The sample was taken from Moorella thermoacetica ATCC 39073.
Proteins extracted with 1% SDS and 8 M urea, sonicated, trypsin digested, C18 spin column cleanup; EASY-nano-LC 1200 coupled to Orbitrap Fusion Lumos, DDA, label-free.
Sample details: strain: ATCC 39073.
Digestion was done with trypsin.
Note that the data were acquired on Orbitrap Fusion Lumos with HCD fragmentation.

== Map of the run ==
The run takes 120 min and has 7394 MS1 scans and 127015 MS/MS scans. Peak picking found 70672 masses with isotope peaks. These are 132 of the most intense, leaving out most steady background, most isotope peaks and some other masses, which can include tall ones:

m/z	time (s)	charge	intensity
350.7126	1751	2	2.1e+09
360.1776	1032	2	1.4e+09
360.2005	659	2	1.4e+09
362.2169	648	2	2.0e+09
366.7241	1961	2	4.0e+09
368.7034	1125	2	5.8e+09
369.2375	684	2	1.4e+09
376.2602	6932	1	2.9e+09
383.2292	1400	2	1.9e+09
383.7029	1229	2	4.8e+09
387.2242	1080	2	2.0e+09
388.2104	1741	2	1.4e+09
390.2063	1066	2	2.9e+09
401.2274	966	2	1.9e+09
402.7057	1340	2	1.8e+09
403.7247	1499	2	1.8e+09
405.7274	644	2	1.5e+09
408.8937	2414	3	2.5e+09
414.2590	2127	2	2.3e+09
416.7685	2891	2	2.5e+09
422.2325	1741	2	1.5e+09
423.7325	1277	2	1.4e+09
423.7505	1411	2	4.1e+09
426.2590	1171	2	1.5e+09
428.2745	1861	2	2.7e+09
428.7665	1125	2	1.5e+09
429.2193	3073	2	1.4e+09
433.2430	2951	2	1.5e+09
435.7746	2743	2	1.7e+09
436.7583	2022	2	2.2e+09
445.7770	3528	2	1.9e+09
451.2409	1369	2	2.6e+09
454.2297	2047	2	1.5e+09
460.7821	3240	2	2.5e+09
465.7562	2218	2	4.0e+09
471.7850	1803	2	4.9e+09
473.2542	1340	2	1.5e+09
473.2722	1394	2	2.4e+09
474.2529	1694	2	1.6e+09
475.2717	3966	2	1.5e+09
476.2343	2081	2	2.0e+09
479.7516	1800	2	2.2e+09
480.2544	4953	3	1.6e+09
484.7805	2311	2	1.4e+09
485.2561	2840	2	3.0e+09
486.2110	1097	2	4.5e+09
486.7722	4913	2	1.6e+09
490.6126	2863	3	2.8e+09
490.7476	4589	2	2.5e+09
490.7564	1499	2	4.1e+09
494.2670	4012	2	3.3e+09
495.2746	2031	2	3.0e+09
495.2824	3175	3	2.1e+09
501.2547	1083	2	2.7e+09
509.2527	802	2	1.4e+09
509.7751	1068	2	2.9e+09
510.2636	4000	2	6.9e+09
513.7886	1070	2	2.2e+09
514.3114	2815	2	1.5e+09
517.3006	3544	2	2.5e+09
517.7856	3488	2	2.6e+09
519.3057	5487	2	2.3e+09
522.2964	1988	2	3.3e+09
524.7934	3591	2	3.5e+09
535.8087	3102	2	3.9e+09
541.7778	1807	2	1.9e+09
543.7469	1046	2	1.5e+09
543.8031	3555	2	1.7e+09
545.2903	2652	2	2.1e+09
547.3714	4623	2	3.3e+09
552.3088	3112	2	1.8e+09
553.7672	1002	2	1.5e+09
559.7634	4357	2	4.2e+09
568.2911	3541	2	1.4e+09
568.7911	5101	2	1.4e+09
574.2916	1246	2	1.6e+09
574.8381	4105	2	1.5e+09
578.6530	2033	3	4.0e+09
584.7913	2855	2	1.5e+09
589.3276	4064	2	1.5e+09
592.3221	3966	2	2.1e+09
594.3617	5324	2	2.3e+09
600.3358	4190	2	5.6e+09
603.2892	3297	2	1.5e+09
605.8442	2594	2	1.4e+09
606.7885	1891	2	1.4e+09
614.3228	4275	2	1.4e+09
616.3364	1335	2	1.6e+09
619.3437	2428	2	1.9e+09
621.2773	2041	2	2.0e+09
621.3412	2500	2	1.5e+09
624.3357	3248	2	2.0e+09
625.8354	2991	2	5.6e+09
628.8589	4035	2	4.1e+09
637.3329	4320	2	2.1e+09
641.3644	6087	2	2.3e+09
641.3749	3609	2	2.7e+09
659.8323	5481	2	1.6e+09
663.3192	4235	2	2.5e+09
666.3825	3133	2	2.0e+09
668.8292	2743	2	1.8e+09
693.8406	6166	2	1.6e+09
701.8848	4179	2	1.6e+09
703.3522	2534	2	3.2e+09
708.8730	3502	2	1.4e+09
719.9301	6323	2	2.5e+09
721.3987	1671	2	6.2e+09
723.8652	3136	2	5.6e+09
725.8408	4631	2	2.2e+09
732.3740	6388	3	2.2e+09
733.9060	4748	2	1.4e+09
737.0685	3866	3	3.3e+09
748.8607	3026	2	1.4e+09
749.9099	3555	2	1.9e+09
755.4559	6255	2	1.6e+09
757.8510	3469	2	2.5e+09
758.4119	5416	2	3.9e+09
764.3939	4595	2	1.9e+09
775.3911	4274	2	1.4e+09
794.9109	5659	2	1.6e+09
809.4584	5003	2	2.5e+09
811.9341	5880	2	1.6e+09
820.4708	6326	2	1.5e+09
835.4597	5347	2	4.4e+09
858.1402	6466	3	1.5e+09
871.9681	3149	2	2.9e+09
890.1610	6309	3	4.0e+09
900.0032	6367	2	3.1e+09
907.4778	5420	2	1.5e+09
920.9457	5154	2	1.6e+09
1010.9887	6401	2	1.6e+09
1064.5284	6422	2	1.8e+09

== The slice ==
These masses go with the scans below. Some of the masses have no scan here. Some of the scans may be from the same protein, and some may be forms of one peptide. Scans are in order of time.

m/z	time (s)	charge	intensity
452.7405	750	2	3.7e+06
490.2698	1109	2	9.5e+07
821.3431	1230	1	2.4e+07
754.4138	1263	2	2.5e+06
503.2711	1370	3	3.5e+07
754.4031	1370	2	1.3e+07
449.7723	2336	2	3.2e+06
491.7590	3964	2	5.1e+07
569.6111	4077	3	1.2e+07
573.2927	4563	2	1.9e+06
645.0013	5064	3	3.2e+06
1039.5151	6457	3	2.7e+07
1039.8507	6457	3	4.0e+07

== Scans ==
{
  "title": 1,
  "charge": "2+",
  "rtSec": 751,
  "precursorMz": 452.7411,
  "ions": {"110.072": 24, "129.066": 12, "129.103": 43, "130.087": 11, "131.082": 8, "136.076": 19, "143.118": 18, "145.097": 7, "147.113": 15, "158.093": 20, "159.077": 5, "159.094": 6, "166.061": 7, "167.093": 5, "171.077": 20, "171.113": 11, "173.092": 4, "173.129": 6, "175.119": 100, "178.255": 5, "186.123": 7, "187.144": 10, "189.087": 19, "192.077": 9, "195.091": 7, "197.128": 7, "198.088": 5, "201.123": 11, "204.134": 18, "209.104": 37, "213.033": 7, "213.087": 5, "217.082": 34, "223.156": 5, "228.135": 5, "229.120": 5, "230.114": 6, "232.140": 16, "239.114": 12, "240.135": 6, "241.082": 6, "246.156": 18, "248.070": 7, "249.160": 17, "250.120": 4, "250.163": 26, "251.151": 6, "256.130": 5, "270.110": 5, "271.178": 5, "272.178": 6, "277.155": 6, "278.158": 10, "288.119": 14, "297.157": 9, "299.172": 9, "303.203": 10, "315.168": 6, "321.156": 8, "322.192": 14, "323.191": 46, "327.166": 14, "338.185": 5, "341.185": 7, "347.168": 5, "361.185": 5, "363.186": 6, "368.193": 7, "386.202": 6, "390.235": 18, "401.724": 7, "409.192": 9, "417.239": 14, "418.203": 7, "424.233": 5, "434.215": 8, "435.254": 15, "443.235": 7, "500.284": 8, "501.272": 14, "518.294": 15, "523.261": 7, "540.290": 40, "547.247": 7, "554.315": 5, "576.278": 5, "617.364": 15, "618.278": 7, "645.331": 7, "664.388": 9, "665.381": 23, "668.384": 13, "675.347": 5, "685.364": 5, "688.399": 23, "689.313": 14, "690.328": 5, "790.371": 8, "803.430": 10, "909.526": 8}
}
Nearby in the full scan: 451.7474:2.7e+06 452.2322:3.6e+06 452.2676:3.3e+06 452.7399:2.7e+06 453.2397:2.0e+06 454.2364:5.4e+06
Peaks accounted for: 147.113 [y(1)] | 390.235 [y(4)] | 518.294 [y(5)] | 617.364 [y(6)] | 803.430 [y(8)] | 159.077 [b(2)] | 288.119 [b(3)] | 129.103 [y(1)-H2O] | 130.087 [y(1)-NH3] | 201.123 [y(2)-NH3] | 500.284 [y(5)-H2O] | 501.272 [y(5)-NH3] | 270.110 [b(3)-H2O] | 131.082 [a(2)]
Best hit: TGEVQATAK - 90%
Source protein: Bacterial SH3 domain protein (MOTE_17690, A0A1J5P3R2, Neomoorella thermoacetica)
Likely interfering peptide: SC(+57.02)PTGAIKPGPNR (3+), giving 175.119 [y(1)] | 248.070 [b(2)] | 443.235 [y(4)] | 540.290 [y(5)] | 668.384 [y(6)] | 909.526 [y(9)]

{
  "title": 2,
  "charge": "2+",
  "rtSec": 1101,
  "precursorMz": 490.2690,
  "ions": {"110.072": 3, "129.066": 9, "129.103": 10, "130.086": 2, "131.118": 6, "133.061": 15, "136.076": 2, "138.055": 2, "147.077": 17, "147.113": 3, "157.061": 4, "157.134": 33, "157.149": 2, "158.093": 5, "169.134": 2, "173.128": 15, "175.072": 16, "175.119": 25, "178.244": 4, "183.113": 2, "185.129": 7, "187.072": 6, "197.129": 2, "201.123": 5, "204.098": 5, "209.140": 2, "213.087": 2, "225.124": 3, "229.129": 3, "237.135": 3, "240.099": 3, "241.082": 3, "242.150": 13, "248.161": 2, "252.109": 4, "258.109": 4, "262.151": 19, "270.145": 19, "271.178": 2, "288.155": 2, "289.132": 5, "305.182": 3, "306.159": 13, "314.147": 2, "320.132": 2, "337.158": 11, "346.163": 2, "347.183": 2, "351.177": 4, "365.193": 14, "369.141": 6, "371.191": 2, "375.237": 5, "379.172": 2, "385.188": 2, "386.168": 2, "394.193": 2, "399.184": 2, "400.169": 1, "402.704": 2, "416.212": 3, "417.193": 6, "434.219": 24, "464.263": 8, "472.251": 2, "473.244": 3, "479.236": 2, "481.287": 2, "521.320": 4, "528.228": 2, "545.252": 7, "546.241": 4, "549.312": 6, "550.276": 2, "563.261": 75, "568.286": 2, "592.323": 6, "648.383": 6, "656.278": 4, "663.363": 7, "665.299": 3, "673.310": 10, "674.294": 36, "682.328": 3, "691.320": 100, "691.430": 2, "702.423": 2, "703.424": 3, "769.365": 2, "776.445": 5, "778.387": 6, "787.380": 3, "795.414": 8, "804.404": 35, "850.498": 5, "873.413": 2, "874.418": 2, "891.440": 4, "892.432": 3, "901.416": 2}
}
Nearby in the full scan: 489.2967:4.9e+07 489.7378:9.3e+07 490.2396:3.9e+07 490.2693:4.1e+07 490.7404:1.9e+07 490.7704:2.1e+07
Peaks accounted for: 133.061 [y(1)] | 204.098 [y(2)] | 568.286 [y(5)] | 682.328 [y(6)] | 795.414 [y(7)] | 185.129 [b(2)] | 549.312 [b(5)] | 648.383 [b(6)] | 776.445 [b(7)] | 187.072 [y(2)-NH3] | 314.147 [y(3)-H2O] | 665.299 [y(6)-NH3] | 778.387 [y(7)-NH3] | 157.134 [a(2)] | 521.320 [a(5)] | 110.072 [immonium H]
Best hit: AIINHVQAN - 90%
Source protein: Methyltransferase domain-containing protein (Moth_1645, Q2RHZ2)

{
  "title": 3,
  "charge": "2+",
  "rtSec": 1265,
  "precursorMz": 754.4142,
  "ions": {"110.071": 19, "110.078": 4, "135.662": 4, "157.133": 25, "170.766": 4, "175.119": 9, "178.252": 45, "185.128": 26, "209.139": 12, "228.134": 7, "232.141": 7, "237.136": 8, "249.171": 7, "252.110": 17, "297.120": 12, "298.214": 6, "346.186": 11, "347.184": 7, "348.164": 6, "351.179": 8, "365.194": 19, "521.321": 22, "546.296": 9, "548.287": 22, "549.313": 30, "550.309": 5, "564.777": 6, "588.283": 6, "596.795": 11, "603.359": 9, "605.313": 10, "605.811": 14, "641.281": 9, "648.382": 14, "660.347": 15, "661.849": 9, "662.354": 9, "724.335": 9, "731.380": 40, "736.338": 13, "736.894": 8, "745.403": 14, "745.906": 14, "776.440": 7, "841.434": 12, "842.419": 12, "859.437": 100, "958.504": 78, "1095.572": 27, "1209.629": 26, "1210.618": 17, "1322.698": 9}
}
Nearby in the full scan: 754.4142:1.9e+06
Peaks accounted for: 175.119 [y(1)] | 232.141 [y(2)] | 346.186 [y(3)] | 546.296 [y(5)] | 660.347 [y(6)] | 731.380 [y(7)] | 859.437 [y(8)] | 958.504 [y(9)] | 1095.572 [y(10)] | 548.287 [y(10)++] | 1209.629 [y(11)] | 605.313 [y(11)++] | 1322.698 [y(12)] | 661.849 [y(12)++] | 185.128 [b(2)] | 298.214 [b(3)] | 549.313 [b(5)] | 648.382 [b(6)] | 776.440 [b(7)] | 841.434 [y(8)-H2O] | 842.419 [y(8)-NH3] | 596.795 [y(11)-NH3++] | 157.133 [a(2)] | 521.321 [a(5)] | 745.403 [precursor-NH3++] | 209.139 [HV-CO internal] | 228.134 [IN internal] | 237.136 [HV internal] | 252.110 [NH internal] | 351.179 [NHV internal] | 365.194 [INH internal] | 110.071 [immonium H] | 605.811 [y(11)++ isotope] | 662.354 [y(12)++ isotope] | 745.906 [precursor-NH3++ isotope]
Best hit: AIINHVQANTVNGR via the M+1 peak - 99%
Source protein: Methyltransferase domain-containing protein (Moth_1645, Q2RHZ2)

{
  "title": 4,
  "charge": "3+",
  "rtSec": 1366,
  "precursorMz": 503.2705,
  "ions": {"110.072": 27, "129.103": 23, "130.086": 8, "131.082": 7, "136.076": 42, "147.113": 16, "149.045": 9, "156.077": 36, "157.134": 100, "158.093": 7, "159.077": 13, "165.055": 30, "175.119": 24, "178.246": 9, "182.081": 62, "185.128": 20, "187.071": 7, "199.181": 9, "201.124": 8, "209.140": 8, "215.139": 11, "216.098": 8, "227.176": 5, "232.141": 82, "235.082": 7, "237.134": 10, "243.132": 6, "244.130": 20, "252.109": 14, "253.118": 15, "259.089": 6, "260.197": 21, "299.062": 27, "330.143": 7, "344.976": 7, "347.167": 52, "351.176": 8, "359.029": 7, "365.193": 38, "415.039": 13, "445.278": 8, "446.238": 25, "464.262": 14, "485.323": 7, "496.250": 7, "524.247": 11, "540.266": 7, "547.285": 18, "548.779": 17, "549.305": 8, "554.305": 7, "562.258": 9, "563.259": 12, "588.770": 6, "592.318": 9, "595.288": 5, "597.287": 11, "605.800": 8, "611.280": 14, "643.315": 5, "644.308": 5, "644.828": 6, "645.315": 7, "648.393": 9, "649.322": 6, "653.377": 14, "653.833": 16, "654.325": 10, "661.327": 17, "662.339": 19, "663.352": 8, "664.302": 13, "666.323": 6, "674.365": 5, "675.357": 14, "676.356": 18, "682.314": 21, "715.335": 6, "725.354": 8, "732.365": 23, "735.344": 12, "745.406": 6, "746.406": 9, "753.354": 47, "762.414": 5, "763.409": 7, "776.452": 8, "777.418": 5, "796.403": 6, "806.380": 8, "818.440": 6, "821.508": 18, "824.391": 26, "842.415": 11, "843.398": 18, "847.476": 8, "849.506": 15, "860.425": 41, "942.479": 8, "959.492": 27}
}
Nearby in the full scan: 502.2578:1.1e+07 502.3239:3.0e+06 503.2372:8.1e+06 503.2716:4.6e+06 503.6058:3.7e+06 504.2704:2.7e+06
Compared with scan 2, this peptide measures about 528.27 Da heavier. Shared peaks include that scan's b(2). Shifted by that mass: scan 2's y(1) to 661.327 (y(6) here), y(2) to 732.365 (y(7) here).
Peaks accounted for: 175.119 [y(1)] | 232.141 [y(2)] | 347.167 [y(3)] | 446.238 [y(4)] | 547.285 [y(5)] | 661.327 [y(6)] | 732.365 [y(7)] | 860.425 [y(8)] | 959.492 [y(9)] | 548.779 [y(10)++] | 605.800 [y(11)++] | 662.339 [y(12)++] | 185.128 [b(2)] | 847.476 [b(8)] | 158.093 [y(1)-NH3] | 330.143 [y(3)-NH3] | 643.315 [y(6)-H2O] | 715.335 [y(7)-NH3] | 842.415 [y(8)-H2O] | 843.398 [y(8)-NH3] | 540.266 [y(10)-NH3++] | 597.287 [y(11)-NH3++] | 653.833 [y(12)-NH3++] | 157.134 [a(2)] | 199.181 [II-CO internal] | 201.124 [TV internal] | 209.140 [HV-CO internal] | 216.098 [NT internal] | 227.176 [II internal] | 237.134 [HV internal] | 252.109 [NH internal] | 351.176 [NHV internal] | 365.193 [INH internal] | 464.262 [INHV internal] | 110.072 [immonium H]
Best hit: AIINHVQANTVN(+0.98)GR - 99%
Source protein: Methyltransferase domain-containing protein (Moth_1645, Q2RHZ2)

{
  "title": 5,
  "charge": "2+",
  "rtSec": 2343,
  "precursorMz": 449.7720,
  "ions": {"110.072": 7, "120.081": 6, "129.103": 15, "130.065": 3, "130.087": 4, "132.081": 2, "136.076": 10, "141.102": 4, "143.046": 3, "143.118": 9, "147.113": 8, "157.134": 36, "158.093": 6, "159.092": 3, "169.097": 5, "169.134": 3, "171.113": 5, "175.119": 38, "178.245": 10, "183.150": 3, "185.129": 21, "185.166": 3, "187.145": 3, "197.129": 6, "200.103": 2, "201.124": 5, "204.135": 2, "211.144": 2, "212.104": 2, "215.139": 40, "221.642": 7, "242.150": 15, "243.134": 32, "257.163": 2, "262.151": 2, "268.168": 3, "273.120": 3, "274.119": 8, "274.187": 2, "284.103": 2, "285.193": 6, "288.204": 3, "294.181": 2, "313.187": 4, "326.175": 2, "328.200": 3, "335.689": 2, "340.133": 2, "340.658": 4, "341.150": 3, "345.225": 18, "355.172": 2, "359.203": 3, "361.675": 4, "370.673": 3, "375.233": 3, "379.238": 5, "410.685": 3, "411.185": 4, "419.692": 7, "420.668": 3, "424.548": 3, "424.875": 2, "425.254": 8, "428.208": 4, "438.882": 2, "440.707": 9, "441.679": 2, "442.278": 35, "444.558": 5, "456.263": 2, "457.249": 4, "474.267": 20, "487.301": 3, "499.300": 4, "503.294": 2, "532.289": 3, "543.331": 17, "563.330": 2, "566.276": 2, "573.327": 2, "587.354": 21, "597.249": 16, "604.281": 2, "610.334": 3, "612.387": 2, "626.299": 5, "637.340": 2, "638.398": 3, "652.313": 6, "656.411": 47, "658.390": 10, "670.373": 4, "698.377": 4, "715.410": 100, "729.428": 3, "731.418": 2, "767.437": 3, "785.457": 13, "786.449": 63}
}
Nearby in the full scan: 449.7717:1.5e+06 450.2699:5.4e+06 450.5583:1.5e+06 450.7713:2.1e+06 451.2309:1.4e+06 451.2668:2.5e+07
Peaks accounted for: 175.119 [y(1)] | 274.187 [y(2)] | 345.225 [y(3)] | 442.278 [y(4)] | 221.642 [y(4)++] | 543.331 [y(5)] | 656.411 [y(6)] | 785.457 [y(7)] | 243.134 [b(2)] | 158.093 [y(1)-NH3] | 257.163 [y(2)-NH3] | 328.200 [y(3)-NH3] | 425.254 [y(4)-NH3] | 638.398 [y(6)-H2O] | 767.437 [y(7)-H2O] | 215.139 [a(2)] | 268.168 [PAV internal]
Best hit: LELTPAVR - 99%
Source protein: Methyltransferase domain-containing protein (Moth_1645, Q2RHZ2)

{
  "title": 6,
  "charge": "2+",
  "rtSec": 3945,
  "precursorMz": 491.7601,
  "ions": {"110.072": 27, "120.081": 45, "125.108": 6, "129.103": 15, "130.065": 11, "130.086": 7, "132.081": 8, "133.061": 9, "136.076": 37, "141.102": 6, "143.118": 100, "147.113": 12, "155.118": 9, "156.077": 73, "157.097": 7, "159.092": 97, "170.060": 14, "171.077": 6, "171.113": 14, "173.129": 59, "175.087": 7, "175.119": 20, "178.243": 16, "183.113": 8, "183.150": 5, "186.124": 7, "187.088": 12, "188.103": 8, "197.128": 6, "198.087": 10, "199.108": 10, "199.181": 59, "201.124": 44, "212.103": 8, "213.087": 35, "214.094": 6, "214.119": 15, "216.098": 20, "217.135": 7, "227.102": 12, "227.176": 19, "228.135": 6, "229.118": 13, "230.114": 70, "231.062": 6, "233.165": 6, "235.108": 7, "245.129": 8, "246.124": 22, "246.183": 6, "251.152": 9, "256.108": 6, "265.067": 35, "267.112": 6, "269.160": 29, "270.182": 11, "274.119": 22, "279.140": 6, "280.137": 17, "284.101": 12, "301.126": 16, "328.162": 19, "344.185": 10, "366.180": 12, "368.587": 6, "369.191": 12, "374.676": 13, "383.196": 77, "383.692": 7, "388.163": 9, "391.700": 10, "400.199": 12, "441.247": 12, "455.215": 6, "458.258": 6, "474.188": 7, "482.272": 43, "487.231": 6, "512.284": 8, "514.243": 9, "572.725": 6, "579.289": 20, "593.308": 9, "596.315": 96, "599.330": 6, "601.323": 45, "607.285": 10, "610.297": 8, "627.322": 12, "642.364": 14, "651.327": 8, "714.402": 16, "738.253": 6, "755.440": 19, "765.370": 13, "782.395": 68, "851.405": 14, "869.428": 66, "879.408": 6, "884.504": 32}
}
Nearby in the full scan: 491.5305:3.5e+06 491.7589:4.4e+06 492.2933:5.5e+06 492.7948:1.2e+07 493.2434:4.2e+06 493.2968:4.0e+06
Peaks accounted for: 156.077 [y(1)] | 269.160 [y(2)] | 482.272 [y(4)] | 596.315 [y(5)] | 782.395 [y(6)] | 391.700 [y(6)++] | 869.428 [y(7)] | 201.124 [b(2)] | 251.152 [y(2)-H2O] | 366.180 [y(3)-NH3] | 579.289 [y(5)-NH3] | 765.370 [y(6)-NH3] | 183.113 [b(2)-H2O] | 369.191 [b(3)-H2O] | 173.129 [a(2)] | 328.162 [NVN internal] | 388.163 [SWN internal] | 400.199 [WNV internal] | 441.247 [NVNL internal] | 487.231 [SWNV internal] | 514.243 [WNVN internal] | 110.072 [immonium H] | 159.092 [immonium W]
Best hit: LSWNVNLH - 99%
Source protein: Methyltransferase domain-containing protein (Moth_1645, Q2RHZ2)

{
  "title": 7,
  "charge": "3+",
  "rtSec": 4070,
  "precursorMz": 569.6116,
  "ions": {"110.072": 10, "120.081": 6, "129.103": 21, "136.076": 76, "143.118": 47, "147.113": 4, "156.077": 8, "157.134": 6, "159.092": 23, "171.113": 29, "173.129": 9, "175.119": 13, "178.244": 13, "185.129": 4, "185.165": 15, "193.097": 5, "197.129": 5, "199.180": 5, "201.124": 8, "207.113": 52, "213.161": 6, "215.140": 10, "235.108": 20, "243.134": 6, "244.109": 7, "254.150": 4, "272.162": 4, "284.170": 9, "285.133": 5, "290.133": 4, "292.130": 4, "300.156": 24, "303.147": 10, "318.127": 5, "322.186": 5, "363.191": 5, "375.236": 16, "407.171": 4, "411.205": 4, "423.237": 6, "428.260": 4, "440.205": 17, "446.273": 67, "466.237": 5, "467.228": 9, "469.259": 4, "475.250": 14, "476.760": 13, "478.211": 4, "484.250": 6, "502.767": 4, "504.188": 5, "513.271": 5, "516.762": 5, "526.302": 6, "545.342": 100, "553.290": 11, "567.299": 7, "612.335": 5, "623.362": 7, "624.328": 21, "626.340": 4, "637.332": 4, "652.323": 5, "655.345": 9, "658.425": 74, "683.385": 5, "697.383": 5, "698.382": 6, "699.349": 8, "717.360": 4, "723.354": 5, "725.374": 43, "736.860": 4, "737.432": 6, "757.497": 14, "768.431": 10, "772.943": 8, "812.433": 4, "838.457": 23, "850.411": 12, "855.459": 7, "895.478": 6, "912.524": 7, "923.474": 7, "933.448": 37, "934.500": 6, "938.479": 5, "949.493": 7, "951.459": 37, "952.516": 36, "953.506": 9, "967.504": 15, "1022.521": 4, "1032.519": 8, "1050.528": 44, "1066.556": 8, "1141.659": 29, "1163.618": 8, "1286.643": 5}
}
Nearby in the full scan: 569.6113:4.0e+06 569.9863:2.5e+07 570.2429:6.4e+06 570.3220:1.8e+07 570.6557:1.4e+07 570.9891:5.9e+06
Peaks accounted for: 147.113 [y(1)] | 284.170 [y(2)] | 207.113 [y(3)++] | 526.302 [y(4)] | 655.345 [y(5)] | 768.431 [y(6)] | 855.459 [y(7)] | 952.516 [y(8)] | 476.760 [y(8)++] | 1066.556 [y(9)] | 1286.643 [y(11)] | 736.860 [y(12)++] | 235.108 [b(2)] | 478.211 [b(4)] | 129.103 [y(1)-H2O] | 637.332 [y(5)-H2O] | 934.500 [y(8)-H2O] | 407.171 [WGY internal] | 110.072 [immonium H] | 136.076 [immonium Y] | 159.092 [immonium W]
Best hit: YAWGYNPSLELEHK - 99%
Source protein: Methyltransferase domain-containing protein (Moth_1645, Q2RHZ2)

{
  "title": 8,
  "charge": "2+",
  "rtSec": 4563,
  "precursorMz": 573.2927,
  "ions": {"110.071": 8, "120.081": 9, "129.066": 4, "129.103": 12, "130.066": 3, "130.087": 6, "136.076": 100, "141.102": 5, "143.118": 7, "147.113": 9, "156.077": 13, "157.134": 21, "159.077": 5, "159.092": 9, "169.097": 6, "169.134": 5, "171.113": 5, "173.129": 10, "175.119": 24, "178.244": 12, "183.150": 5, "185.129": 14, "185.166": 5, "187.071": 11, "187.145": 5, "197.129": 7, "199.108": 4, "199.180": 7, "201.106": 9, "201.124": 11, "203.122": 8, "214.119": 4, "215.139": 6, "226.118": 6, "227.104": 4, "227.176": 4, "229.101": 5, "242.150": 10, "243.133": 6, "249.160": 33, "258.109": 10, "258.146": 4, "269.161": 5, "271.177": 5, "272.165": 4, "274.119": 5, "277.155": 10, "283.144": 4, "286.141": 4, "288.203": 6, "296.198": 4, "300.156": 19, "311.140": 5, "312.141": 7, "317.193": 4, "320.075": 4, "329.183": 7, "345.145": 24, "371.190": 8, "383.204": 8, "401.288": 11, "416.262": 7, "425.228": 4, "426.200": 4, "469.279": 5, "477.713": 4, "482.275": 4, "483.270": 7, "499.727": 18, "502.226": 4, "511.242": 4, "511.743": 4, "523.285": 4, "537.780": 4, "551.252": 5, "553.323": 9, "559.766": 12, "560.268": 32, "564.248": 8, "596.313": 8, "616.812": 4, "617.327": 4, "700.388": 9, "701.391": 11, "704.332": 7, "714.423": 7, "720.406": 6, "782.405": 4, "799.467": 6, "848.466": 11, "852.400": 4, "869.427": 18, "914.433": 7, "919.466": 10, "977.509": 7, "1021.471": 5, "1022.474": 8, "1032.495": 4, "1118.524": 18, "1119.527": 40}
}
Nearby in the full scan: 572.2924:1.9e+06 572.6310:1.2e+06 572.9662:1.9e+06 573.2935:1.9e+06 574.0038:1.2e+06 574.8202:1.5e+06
Relative to scan 6, this peptide measures about 163.07 Da heavier. Shared peaks include scan 6's y(1), y(2), y(4), y(5) and y(7).
Peaks accounted for: 156.077 [y(1)] | 269.161 [y(2)] | 383.204 [y(3)] | 482.275 [y(4)] | 596.313 [y(5)] | 869.427 [y(7)] | 277.155 [b(2)] | 852.400 [y(7)-NH3] | 249.160 [a(2)] | 110.071 [immonium H] | 136.076 [immonium Y] | 159.092 [immonium W]
Best hit: YLSWNVNLH - 95%
Source protein: Methyltransferase domain-containing protein (Moth_1645, Q2RHZ2)

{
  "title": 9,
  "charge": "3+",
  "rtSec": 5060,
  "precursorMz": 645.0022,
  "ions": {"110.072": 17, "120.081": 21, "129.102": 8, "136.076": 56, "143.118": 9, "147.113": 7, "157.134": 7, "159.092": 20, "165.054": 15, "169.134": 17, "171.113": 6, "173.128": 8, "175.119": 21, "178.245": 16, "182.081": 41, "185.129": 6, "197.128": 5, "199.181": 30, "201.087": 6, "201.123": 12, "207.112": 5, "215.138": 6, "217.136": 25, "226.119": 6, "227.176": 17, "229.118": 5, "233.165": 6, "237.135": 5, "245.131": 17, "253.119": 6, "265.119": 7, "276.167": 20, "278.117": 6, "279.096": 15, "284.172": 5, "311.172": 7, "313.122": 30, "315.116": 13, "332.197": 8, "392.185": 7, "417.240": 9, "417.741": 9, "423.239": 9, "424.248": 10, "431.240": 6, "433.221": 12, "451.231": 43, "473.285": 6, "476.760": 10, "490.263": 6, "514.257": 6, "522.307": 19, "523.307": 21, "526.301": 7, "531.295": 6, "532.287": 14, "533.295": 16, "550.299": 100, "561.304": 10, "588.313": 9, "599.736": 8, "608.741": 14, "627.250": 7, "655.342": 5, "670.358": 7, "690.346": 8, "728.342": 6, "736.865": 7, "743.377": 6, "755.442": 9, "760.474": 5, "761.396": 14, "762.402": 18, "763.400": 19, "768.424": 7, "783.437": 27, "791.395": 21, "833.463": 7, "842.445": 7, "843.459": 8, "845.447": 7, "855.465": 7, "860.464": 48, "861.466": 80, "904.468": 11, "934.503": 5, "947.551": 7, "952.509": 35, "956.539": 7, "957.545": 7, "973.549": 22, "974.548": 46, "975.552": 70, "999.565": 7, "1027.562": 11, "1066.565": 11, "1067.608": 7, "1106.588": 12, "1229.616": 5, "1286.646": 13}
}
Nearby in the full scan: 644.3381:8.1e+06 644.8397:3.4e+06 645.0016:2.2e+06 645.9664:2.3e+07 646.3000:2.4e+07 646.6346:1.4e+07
Against scan 7, this peptide measures about 226.17 Da heavier. Shared peaks include that scan's y(5), y(6), y(7), y(8), y(8)++, y(9), y(11) and y(12)++.
Peaks accounted for: 147.113 [y(1)] | 284.172 [y(2)] | 207.112 [y(3)++] | 526.301 [y(4)] | 655.342 [y(5)] | 768.424 [y(6)] | 855.465 [y(7)] | 952.509 [y(8)] | 476.760 [y(8)++] | 1066.565 [y(9)] | 1229.616 [y(10)] | 1286.646 [y(11)] | 736.865 [y(12)++] | 227.176 [b(2)] | 129.102 [y(1)-H2O] | 934.503 [y(8)-H2O] | 728.342 [y(12)-NH3++] | 199.181 [a(2)] | 110.072 [immonium H] | 136.076 [immonium Y] | 159.092 [immonium W]
Best hit: LLYAWGYNPSLELEHK - 99%
Source protein: Methyltransferase domain-containing protein (Moth_1645, Q2RHZ2)

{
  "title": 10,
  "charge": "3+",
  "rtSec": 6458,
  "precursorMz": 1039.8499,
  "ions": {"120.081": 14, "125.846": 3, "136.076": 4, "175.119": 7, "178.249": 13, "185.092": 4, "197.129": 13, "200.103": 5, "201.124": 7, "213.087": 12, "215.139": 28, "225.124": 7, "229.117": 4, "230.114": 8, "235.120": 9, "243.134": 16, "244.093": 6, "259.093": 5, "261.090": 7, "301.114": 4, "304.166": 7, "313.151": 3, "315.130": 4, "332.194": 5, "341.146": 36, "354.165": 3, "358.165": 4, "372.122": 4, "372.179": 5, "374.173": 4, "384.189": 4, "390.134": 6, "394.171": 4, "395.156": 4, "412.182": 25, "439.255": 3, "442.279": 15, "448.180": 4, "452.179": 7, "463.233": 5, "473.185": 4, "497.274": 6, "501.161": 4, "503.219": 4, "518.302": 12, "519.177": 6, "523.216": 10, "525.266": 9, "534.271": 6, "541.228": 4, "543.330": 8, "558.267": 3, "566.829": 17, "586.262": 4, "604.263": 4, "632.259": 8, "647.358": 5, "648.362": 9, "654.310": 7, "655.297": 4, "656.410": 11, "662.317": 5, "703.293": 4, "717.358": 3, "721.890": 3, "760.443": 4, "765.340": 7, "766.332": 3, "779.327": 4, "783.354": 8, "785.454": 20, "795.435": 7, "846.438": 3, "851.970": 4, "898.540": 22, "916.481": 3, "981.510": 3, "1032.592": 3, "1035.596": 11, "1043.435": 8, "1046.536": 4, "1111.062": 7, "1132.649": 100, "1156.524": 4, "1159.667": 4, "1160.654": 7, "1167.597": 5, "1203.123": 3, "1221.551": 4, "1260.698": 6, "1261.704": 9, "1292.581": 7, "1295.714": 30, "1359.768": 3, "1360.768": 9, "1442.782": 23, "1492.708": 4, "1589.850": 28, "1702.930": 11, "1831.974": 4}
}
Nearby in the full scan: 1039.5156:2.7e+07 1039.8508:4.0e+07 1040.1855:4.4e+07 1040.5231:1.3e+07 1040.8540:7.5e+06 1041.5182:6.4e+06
Peaks accounted for: 175.119 [y(1)] | 442.279 [y(4)] | 543.330 [y(5)] | 656.410 [y(6)] | 785.454 [y(7)] | 898.540 [y(8)] | 1035.596 [y(9)] | 518.302 [y(9)++] | 1132.649 [y(10)] | 566.829 [y(10)++] | 1295.714 [y(11)] | 648.362 [y(11)++] | 1442.782 [y(12)] | 721.890 [y(12)++] | 1589.850 [y(13)] | 795.435 [y(13)++] | 1702.930 [y(14)] | 851.970 [y(14)++] | 1831.974 [y(15)] | 916.481 [y(15)++] | 1046.536 [y(17)++] | 1111.062 [y(18)++] | 1167.597 [y(19)++] | 1203.123 [y(20)++] | 243.134 [b(2)] | 372.179 [b(3)] | 783.354 [b(7)] | 225.124 [b(2)-H2O] | 354.165 [b(3)-H2O] | 765.340 [b(7)-H2O] | 766.332 [b(7)-NH3] | 215.139 [a(2)] | 185.092 [PD-CO internal] | 200.103 [QA internal] | 213.087 [PD internal] | 235.120 [PH internal] | 244.093 [DQ internal] | 259.093 [EE internal] | 261.090 [EM internal] | 315.130 [DQA internal] | 341.146 [PDQ internal] | 372.122 [EEM-H2O internal] | 374.173 [MEI internal] | 390.134 [EEM internal] | 412.182 [PDQA internal] | 503.219 [IEEM internal] | 519.177 [EEME internal] | 525.266 [PDQAI internal] | 654.310 [PDQAIE internal] | 120.081 [immonium F] | 136.076 [immonium Y]
Best hit: ELEPDQAIEEMEIFFYPHLELTPAVR via the M+1 peak - 99%
Source protein: Methyltransferase domain-containing protein (Moth_1645, Q2RHZ2)

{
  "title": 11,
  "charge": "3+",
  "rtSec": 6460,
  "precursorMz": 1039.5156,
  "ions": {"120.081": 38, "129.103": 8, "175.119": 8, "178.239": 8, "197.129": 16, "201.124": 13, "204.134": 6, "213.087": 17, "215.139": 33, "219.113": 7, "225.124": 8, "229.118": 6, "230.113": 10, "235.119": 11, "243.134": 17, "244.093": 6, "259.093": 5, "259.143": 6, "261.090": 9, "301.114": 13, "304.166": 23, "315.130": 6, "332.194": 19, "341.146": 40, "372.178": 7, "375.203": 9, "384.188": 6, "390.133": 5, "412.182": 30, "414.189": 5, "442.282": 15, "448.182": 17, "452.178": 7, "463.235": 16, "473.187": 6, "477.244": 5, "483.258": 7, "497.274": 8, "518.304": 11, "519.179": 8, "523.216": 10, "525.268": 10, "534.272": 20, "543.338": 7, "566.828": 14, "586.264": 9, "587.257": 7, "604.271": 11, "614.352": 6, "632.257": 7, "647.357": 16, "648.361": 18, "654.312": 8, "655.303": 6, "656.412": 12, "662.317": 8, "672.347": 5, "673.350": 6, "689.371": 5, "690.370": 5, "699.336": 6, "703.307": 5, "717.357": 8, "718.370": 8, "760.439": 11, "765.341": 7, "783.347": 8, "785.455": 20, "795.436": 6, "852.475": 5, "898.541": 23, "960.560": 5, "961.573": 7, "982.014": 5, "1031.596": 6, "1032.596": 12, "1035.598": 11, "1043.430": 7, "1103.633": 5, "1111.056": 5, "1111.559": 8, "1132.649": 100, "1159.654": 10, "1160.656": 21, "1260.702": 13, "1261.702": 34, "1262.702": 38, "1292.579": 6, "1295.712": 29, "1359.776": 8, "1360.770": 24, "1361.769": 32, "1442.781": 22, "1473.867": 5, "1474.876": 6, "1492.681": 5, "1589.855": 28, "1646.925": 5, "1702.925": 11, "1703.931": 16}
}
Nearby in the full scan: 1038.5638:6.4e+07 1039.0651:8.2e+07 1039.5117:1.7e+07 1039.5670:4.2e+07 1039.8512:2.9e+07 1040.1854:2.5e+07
Relative to scan 5, this peptide measures about 2218.00 Da heavier. Recurring here: that scan's y(1), y(4), y(6) and y(7).
Peaks accounted for: 175.119 [y(1)] | 442.282 [y(4)] | 656.412 [y(6)] | 785.455 [y(7)] | 898.541 [y(8)] | 1035.598 [y(9)] | 518.304 [y(9)++] | 1132.649 [y(10)] | 566.828 [y(10)++] | 1295.712 [y(11)] | 648.361 [y(11)++] | 1442.781 [y(12)] | 1589.855 [y(13)] | 795.436 [y(13)++] | 1702.925 [y(14)] | 982.014 [y(16)++] | 1111.056 [y(18)++] | 243.134 [b(2)] | 372.178 [b(3)] | 783.347 [b(7)] | 225.124 [b(2)-H2O] | 765.341 [b(7)-H2O] | 215.139 [a(2)] | 315.130 [DQA internal] | 341.146 [PDQ internal] | 390.133 [EEM internal] | 412.182 [PDQA internal] | 477.244 [PHLE internal] | 519.179 [EEME internal] | 525.268 [PDQAI internal] | 654.312 [PDQAIE internal] | 120.081 [immonium F] | 1111.559 [y(18)++ isotope] | 1703.931 [y(14) isotope]
Best hit: ELEPDQAIEEMEIFFYPHLELTPAVR - 99%
Source protein: Methyltransferase domain-containing protein (Moth_1645, Q2RHZ2)
Likely interfering peptide: GVFAGGDIVTGAATVILAMGAGK (2+), giving 204.134 [y(2)] | 304.166 [b(3)] | 332.194 [y(4)] | 375.203 [b(4)] | 463.235 [y(5)] | 534.272 [y(6)] | 604.271 [b(7)] | 647.357 [y(7)] | 717.357 [b(8)] | 760.439 [y(8)] | 960.560 [y(10)] | 1031.596 [y(11)] | 1159.654 [y(13)] | 1260.702 [y(14)] | 1359.776 [y(15)]

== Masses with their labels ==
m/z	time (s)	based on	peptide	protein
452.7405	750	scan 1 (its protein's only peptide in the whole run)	TGEVQATAK	Bacterial SH3 domain protein (A0A1J5P3R2) (rests on one peptide)
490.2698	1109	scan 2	AIINHVQAN	Methyltransferase domain-containing protein (Q2RHZ2)
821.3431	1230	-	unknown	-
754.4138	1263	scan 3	AIINHVQANTVNGR via the M+1 peak	Methyltransferase domain-containing protein (Q2RHZ2)
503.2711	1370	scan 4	AIINHVQANTVN(+0.98)GR	Methyltransferase domain-containing protein (Q2RHZ2)
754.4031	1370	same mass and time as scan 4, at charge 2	AIINHVQANTVN(+0.98)GR	Methyltransferase domain-containing protein (Q2RHZ2)
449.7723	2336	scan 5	LELTPAVR	Methyltransferase domain-containing protein (Q2RHZ2)
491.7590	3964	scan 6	LSWNVNLH	Methyltransferase domain-containing protein (Q2RHZ2)
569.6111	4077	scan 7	YAWGYNPSLELEHK	Methyltransferase domain-containing protein (Q2RHZ2)
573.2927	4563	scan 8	YLSWNVNLH	Methyltransferase domain-containing protein (Q2RHZ2)
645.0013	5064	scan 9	LLYAWGYNPSLELEHK	Methyltransferase domain-containing protein (Q2RHZ2)
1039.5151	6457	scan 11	ELEPDQAIEEMEIFFYPHLELTPAVR	Methyltransferase domain-containing protein (Q2RHZ2)
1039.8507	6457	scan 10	ELEPDQAIEEMEIFFYPHLELTPAVR via the M+1 peak	Methyltransferase domain-containing protein (Q2RHZ2)

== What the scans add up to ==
- Scans 2, 3, 4, 5, 6, 7, 8, 9, 10 and 11: 8 peptides of Methyltransferase domain-containing protein (Moth_1645, Q2RHZ2). These scans cover residues 213-228, 233-258, 260-273 and 284-292 of its 292 residues.